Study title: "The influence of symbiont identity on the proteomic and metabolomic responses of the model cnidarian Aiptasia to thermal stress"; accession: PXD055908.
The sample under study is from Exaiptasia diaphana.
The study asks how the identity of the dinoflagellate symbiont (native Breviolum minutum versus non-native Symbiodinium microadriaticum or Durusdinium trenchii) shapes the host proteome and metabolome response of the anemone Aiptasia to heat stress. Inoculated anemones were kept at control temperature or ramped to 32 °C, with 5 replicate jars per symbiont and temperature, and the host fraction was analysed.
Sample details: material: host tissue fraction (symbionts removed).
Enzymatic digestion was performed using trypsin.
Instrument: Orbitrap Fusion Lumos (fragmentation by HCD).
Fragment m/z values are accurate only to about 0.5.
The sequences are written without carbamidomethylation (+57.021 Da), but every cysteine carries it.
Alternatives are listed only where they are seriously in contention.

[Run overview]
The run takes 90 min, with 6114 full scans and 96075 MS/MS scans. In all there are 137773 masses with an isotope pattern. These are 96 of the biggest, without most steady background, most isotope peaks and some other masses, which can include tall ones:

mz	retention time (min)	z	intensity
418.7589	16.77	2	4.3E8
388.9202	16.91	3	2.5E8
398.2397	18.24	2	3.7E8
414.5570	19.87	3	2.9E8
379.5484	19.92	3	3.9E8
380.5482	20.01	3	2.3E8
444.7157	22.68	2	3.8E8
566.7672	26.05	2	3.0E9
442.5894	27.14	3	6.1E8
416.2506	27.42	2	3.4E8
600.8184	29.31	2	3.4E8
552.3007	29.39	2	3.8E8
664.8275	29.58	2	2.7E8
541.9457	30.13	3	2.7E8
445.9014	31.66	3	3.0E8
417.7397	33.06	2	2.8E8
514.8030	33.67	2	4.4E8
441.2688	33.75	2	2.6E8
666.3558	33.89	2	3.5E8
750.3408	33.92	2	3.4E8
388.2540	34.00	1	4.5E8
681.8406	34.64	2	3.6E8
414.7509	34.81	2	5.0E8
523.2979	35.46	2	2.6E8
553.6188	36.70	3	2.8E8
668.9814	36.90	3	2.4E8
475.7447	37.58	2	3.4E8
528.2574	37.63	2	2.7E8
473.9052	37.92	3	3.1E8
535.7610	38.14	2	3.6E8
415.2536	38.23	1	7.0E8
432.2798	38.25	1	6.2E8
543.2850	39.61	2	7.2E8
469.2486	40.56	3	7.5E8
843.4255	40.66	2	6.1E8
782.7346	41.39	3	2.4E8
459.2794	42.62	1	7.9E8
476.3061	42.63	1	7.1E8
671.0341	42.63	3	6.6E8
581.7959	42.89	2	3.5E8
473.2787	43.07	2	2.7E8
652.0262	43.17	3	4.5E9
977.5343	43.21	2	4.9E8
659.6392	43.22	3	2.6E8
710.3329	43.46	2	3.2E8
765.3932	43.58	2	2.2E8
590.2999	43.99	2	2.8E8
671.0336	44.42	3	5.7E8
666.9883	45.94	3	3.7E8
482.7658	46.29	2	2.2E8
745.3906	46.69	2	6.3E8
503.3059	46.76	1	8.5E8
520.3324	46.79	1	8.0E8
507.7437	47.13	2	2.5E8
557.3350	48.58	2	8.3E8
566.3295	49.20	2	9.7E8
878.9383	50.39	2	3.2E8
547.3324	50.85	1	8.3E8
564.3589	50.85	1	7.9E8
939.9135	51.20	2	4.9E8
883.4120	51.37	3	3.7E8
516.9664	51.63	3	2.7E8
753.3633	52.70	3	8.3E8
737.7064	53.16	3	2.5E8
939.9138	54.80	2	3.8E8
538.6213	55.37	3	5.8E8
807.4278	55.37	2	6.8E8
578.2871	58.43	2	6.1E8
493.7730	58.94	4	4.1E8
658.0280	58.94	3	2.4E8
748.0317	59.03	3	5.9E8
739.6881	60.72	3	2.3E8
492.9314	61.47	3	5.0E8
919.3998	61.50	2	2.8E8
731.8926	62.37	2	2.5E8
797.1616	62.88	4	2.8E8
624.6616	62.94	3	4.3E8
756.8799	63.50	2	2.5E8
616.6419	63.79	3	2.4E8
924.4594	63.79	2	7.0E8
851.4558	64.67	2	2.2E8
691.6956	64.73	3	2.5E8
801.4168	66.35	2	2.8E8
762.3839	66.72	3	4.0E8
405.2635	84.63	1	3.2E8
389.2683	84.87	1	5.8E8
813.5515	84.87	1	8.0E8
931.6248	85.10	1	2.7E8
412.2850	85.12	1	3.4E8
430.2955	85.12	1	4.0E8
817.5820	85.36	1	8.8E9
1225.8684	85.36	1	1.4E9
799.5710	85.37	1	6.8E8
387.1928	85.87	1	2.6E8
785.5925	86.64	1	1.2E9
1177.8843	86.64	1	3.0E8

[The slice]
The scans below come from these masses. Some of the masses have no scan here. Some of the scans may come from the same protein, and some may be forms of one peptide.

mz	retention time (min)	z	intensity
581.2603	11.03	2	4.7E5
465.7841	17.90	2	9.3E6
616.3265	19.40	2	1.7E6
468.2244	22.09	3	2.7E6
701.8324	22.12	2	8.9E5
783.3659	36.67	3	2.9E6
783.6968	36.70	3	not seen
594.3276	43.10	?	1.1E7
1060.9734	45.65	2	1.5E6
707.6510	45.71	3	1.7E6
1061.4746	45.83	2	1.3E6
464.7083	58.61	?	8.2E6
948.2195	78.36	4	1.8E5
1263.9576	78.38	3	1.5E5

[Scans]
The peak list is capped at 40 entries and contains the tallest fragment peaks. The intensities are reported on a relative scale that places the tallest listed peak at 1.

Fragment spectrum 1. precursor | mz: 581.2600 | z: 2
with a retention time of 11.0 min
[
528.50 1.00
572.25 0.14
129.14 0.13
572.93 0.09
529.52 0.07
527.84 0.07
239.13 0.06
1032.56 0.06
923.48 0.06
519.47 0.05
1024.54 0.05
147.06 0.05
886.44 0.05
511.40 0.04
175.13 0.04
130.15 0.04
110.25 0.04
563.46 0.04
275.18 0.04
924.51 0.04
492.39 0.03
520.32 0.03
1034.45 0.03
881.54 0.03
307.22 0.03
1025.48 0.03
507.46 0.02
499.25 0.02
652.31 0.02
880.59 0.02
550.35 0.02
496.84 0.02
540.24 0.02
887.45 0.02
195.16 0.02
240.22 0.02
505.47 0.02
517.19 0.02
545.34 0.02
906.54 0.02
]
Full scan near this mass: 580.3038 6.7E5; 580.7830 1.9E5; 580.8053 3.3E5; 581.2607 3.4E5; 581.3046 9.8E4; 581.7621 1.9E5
Shortlist:
#1 HTSALCNACK (confidence 99%)
From: Talin (A0A913YQ65)
Annotation: y1-H2O at 129.14, y1 at 147.06, b2 at 239.13, y2 at 307.22, precursor-H2O²⁺ at 572.25, y8 at 923.48, y8 M+1 at 924.51, y9 at 1024.54, y9 M+1 at 1025.48

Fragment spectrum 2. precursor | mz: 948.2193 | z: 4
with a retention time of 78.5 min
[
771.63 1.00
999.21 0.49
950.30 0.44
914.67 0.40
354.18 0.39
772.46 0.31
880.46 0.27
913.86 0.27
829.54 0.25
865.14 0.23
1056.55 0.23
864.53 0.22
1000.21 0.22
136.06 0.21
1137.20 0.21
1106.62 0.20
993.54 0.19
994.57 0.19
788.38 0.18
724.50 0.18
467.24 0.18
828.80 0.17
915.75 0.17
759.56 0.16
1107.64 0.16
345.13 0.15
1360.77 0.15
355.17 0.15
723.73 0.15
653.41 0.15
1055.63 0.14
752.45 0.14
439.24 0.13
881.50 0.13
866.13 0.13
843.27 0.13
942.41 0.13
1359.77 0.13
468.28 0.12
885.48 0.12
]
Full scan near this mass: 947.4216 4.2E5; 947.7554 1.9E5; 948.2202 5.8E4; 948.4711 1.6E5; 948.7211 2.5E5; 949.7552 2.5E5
Shortlist:
#1 ASDAVCALTESAAQAAYLVAVADPSSTAGRPGLIDQDK (confidence 90%)
From: Talin (A0A913YQ65)
Annotation: Imm-Y at 136.06, b4 at 345.13, b16²⁺ at 759.56, y15²⁺ at 771.63, y7 or b8 at 788.38, y17²⁺ at 864.53, y8 at 885.48, y20²⁺ at 999.21, y21²⁺ at 1055.63, y22²⁺ at 1137.20

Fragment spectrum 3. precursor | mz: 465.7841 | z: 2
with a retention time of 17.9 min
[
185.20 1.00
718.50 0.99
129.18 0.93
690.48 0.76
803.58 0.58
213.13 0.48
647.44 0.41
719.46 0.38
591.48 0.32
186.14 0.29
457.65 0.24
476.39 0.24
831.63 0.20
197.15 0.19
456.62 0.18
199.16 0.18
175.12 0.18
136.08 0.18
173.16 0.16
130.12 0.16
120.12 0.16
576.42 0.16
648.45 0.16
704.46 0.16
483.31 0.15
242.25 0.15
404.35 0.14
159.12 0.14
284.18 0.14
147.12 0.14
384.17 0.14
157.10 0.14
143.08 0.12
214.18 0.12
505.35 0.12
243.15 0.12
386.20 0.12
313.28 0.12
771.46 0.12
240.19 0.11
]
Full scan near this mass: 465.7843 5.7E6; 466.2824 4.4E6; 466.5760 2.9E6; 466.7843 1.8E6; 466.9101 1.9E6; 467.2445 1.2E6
Shortlist:
#1 VLAAATSVAK (confidence 99%)
From: Talin (A0A913YQ65)
Annotation: y1-H2O at 129.18, y1 at 147.12, a2 at 185.20, b2 at 213.13, b3 at 284.18, y4 at 404.35, y5 at 505.35, y6 at 576.42, y7 at 647.44, y7 M+1 at 648.45, y8 at 718.50, y8 M+1 at 719.46, y9 at 831.63

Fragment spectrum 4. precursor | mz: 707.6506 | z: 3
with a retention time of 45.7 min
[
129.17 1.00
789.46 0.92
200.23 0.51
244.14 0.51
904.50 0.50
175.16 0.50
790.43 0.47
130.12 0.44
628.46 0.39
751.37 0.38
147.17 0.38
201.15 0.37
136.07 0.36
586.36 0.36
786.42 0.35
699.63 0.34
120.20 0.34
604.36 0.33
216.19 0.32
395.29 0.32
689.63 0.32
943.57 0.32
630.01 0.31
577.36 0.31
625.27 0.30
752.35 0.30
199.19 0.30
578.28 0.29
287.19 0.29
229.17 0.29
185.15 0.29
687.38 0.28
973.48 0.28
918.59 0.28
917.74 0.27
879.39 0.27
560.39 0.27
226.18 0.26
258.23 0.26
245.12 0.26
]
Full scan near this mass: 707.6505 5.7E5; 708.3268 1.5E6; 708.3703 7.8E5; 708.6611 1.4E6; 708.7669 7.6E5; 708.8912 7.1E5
Shortlist:
#1 NEINDACSSLLDPDSSQQK (confidence 90%)
From: Talin (A0A913YQ65)
Annotation: y1-H2O at 129.17, y1 at 147.17, a2 at 216.19, b2-H2O at 226.18, b2 at 244.14, y2-NH3 at 258.23, y7²⁺ at 395.29, y5-NH3 at 560.39, y5 at 577.36, b5 at 586.36, y7 at 789.46, y7 M+1 at 790.43, y8 at 904.50, b9-H2O at 973.48

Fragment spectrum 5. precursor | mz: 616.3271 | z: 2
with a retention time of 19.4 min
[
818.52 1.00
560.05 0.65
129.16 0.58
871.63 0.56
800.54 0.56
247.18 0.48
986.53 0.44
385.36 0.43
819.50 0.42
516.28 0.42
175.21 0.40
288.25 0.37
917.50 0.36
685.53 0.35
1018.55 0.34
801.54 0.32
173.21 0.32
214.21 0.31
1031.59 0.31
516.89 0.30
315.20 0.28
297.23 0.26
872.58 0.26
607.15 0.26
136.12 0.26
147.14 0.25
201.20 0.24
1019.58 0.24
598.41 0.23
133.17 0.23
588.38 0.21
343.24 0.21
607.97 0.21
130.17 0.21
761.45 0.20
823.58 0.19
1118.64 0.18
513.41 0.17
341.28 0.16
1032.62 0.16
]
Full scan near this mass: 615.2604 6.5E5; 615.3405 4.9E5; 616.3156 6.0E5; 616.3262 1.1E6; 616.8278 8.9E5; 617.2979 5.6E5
Shortlist:
#1 LSCADATKPLR (confidence 99%)
From: Talin (A0A913YQ65)
Annotation: a2 at 173.21, y1 at 175.21, b2 at 201.20, y2 at 288.25, b3-H2O at 343.24, y3 at 385.36, y4 at 513.41, y9²⁺ at 516.28, y10²⁺ at 560.05, precursor-H2O²⁺ at 607.15, y6 at 685.53, y7 at 800.54, y7 M+1 at 801.54, y8 at 871.63, y8 M+1 at 872.58, y9 at 1031.59, y9 M+1 at 1032.62, y10 at 1118.64

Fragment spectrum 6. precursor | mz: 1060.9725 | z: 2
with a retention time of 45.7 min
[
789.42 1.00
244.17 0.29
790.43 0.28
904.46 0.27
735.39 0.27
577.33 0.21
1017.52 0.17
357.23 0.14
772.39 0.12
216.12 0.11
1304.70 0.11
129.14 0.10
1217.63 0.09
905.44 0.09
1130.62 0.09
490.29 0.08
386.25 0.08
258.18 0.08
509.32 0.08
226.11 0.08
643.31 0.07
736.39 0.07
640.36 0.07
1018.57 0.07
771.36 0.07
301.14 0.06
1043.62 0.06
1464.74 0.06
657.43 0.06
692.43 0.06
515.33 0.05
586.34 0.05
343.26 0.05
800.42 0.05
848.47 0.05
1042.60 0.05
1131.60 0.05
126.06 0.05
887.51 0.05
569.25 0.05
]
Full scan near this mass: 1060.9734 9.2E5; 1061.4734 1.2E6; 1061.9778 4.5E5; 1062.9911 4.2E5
Same neutral mass as scan 4, at another charge and at about the same time. Shared peaks include that scan's b2, b5, y5 and y7.
Shortlist:
#1 NEINDACSSLLDPDSSQQK (confidence 99%)
From: Talin (A0A913YQ65)
Annotation: y1-H2O at 129.14, a2 at 216.12, b2-H2O at 226.11, b2 at 244.17, y2-NH3 at 258.18, b3 at 357.23, y3-NH3 at 386.25, y4 at 490.29, y9²⁺ at 509.32, b5-NH3 at 569.25, y5 at 577.33, b5 at 586.34, b6-NH3 at 640.36, b6 at 657.43, y6 at 692.43, y7-H2O at 771.36, y7-NH3 at 772.39, y7 at 789.42, y7 M+1 at 790.43, b7-NH3 at 800.42, y8 or b8 at 904.46, y9 at 1017.52, y9 M+1 at 1018.57, y10 at 1130.62, y10 M+1 at 1131.60, y11 or b11 at 1217.63, y12 at 1304.70, y13 at 1464.74

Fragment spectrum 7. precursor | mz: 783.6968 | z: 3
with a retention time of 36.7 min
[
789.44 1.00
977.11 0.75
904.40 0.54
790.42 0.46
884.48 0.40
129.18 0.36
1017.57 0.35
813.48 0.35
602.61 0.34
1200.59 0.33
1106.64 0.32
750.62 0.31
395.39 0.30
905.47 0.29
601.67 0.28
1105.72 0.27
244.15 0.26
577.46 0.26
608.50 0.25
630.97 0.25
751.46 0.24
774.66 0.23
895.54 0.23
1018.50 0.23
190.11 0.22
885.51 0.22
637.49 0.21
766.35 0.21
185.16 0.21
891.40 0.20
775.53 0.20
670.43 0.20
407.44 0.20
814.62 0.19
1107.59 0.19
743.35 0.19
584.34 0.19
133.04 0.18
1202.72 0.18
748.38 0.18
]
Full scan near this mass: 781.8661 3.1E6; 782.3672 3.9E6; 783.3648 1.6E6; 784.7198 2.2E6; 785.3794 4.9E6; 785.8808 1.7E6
Shortlist:
#1 ARNEINDACSSLLDPDSSQQK as its M+1 isotope (confidence 90%)
From: Talin (A0A913YQ65)
Annotation: y1-H2O at 129.18, y7²⁺ at 395.39, b7²⁺ at 407.44, y5 at 577.46, b5 at 584.34, a6 at 670.43, y7 at 789.44, y7 M+1 at 790.42, b7 at 813.48, b7 M+1 at 814.62, b8 at 884.48, b8 M+1 at 885.51, y8 at 904.40, y8 M+1 at 905.47, y9 at 1017.57, y9 M+1 at 1018.50, b11-H2O or y11-NH3 at 1200.59

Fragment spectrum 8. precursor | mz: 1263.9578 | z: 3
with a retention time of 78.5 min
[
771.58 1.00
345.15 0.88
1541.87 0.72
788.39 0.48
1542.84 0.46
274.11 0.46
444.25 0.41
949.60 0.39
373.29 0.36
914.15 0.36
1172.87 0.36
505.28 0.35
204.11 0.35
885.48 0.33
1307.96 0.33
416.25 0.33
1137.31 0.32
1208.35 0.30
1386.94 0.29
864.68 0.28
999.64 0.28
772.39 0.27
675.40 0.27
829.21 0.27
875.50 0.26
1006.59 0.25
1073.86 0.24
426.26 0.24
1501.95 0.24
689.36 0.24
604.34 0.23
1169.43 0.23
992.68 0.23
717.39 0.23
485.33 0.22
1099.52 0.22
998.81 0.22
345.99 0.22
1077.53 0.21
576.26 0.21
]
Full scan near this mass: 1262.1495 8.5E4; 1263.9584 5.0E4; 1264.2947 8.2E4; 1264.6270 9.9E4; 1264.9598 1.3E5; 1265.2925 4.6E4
Same neutral mass as scan 2, in a different charge state and at about the same time. The peaks in common include that scan's b4, y8, y15²⁺, y17²⁺, y20²⁺ and y22²⁺.
Shortlist:
#1 ASDAVCALTESAAQAAYLVAVADPSSTAGRPGLIDQDK (confidence 99%)
From: Talin (A0A913YQ65)
Annotation: b3 at 274.11, b4 at 345.15, a5 at 416.25, b5-H2O at 426.26, b5 at 444.25, y4 at 505.28, a6 at 576.26, b6 at 604.34, b7 at 675.40, y15²⁺ at 771.58, b8 or y7 at 788.39, y16²⁺ at 829.21, y17²⁺ at 864.68, y8 at 885.48, y18²⁺ at 914.15, y19²⁺ at 949.60, y20²⁺ at 998.81, a11 at 1077.53, y22²⁺ at 1137.31, y23²⁺ at 1172.87, y24²⁺ or b25-H2O²⁺ at 1208.35, y26²⁺ at 1307.96, y28²⁺ at 1386.94, y30²⁺ or b31²⁺ at 1501.95, y15 at 1541.87, y15 M+1 at 1542.84

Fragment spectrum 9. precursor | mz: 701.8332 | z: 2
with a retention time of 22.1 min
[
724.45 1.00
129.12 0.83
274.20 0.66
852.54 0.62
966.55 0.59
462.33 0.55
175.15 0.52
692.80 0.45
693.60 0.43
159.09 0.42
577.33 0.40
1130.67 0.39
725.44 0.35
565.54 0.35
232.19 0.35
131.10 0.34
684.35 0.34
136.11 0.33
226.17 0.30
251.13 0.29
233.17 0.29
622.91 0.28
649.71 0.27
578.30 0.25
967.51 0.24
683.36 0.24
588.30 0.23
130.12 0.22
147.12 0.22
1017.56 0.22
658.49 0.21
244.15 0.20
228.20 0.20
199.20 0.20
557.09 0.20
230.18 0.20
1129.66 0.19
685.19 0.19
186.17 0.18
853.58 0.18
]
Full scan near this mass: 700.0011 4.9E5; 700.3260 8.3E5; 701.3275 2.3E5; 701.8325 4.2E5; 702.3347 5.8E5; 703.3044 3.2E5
Shortlist:
#1 SADYNKFDSTVR (confidence 99%)
From: Talin (A0A913YQ65)
Annotation: a2 at 131.10, Imm-Y at 136.11, b2 at 159.09, y1 at 175.15, y2 at 274.20, y4 at 462.33, y9²⁺ or b10²⁺ at 565.54, y5 at 577.33, y10²⁺ at 622.91, y11²⁺ at 658.49, precursor-H2O²⁺ at 692.80, y6 at 724.45, y6 M+1 at 725.44, y7 at 852.54, y7 M+1 at 853.58, y8 at 966.55, y8 M+1 at 967.51, y9 at 1129.66

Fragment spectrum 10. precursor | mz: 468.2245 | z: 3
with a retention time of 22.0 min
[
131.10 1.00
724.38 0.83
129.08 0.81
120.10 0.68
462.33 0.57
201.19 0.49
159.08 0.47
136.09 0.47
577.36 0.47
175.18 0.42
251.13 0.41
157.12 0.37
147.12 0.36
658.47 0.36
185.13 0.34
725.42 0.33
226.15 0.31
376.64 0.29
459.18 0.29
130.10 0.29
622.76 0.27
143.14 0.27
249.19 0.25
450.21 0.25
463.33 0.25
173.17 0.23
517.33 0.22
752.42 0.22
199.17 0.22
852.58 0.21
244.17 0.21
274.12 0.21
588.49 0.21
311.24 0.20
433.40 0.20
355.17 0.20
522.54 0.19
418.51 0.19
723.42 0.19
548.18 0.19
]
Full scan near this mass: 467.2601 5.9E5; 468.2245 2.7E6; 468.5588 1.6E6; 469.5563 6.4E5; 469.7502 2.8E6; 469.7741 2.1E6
The same neutral mass as scan 9, at another charge and at about the same time. Shared peaks include that scan's b2, y1, y4, y5, y6, y7, y10²⁺ and y11²⁺.
Shortlist:
#1 SADYNKFDSTVR (confidence 99%)
From: Talin (A0A913YQ65)
Annotation: Imm-F at 120.10, a2 at 131.10, Imm-Y at 136.09, y1-H2O at 157.12, b2 at 159.08, y1 at 175.18, b3 at 274.12, y4 at 462.33, y4 M+1 at 463.33, y5 at 577.36, y10²⁺ at 622.76, y11²⁺ at 658.47, y6 at 724.38, y6 M+1 at 725.42, y7 at 852.58

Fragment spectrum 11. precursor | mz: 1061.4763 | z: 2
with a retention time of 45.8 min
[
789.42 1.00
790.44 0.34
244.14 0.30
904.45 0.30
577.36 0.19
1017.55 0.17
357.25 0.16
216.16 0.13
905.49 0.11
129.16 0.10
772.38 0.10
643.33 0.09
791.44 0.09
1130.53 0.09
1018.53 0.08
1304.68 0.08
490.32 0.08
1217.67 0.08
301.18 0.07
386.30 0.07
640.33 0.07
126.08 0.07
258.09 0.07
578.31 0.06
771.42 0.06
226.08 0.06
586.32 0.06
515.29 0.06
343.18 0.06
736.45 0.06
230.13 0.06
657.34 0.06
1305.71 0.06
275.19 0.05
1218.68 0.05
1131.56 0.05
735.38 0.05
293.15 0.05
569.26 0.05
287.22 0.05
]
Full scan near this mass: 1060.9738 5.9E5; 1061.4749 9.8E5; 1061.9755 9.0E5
Shortlist:
#1 NEINDACSSLLDPDSSQQK as its M+1 isotope (confidence 99%)
From: Talin (A0A913YQ65)
Annotation: y1-H2O at 129.16, a2 at 216.16, b2-H2O at 226.08, b2 at 244.14, y2 at 275.19, b3 at 357.25, y3-NH3 at 386.30, y4 at 490.32, b5-NH3 at 569.26, y5 at 577.36, y5 M+1 at 578.31, b5 at 586.32, b6-NH3 at 640.33, b6 at 657.34, y7-H2O at 771.42, y7-NH3 at 772.38, y7 at 789.42, y7 M+1 at 790.44, b8 or y8 at 904.45, y9 at 1017.55, y9 M+1 at 1018.53, y10 at 1130.53, y10 M+1 at 1131.56, y12 at 1304.68, y12 M+1 at 1305.71

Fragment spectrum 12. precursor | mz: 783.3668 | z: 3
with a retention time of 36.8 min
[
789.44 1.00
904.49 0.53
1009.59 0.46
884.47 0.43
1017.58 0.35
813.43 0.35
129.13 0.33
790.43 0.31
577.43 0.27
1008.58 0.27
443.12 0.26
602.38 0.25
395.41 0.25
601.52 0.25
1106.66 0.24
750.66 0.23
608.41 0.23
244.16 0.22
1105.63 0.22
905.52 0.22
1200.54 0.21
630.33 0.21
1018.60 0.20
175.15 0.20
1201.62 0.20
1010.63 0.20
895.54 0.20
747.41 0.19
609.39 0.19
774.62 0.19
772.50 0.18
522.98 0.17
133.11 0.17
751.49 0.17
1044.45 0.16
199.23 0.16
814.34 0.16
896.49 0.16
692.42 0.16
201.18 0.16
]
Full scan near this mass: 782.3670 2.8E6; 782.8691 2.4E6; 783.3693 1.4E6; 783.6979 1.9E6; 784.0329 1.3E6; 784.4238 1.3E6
Compared with scan 6, the neutral mass is about 227.15 Da heavier. The peaks in common include that scan's y5, y6, y7 and y9. Moved by the same mass: that scan's b5 to 813.43 (b7 here), b6 to 884.47 (b8 here).
Shortlist:
#1 ARNEINDACSSLLDPDSSQQK (confidence 90%)
From: Talin (A0A913YQ65)
Annotation: y1-H2O at 129.13, y7²⁺ at 395.41, b8²⁺ at 443.12, b9²⁺ at 522.98, y5 at 577.43, y6 at 692.42, y7 at 789.44, y7 M+1 at 790.43, b7 at 813.43, b7 M+1 at 814.34, b8 at 884.47, y8 at 904.49, y8 M+1 at 905.52, y9 at 1017.58, y9 M+1 at 1018.60, b9 at 1044.45, b11-H2O at 1200.54, b11-H2O M+1 at 1201.62

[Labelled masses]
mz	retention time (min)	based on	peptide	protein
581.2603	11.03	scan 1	HTSALCNACK	Talin (A0A913YQ65)
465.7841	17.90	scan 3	VLAAATSVAK	Talin (A0A913YQ65)
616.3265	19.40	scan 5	LSCADATKPLR	Talin (A0A913YQ65)
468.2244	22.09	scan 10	SADYNKFDSTVR	Talin (A0A913YQ65)
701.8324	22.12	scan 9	SADYNKFDSTVR	Talin (A0A913YQ65)
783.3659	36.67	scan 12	ARNEINDACSSLLDPDSSQQK	Talin (A0A913YQ65)
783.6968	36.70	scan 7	ARNEINDACSSLLDPDSSQQK as its M+1 isotope	Talin (A0A913YQ65)
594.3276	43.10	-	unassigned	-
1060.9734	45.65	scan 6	NEINDACSSLLDPDSSQQK	Talin (A0A913YQ65)
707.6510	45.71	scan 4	NEINDACSSLLDPDSSQQK	Talin (A0A913YQ65)
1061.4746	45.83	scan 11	NEINDACSSLLDPDSSQQK as its M+1 isotope	Talin (A0A913YQ65)
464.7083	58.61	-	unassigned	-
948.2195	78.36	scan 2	ASDAVCALTESAAQAAYLVAVADPSSTAGRPGLIDQDK	Talin (A0A913YQ65)
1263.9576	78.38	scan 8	ASDAVCALTESAAQAAYLVAVADPSSTAGRPGLIDQDK	Talin (A0A913YQ65)

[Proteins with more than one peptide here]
- Scans 1, 2, 3, 4, 5, 6, 7, 8, 9, 10, 11 and 12: 7 peptides of Talin (A0A913YQ65). These scans cover residues 1438-1449, 1451-1488, 1492-1532 and 1578-1588 of its 2512 residues.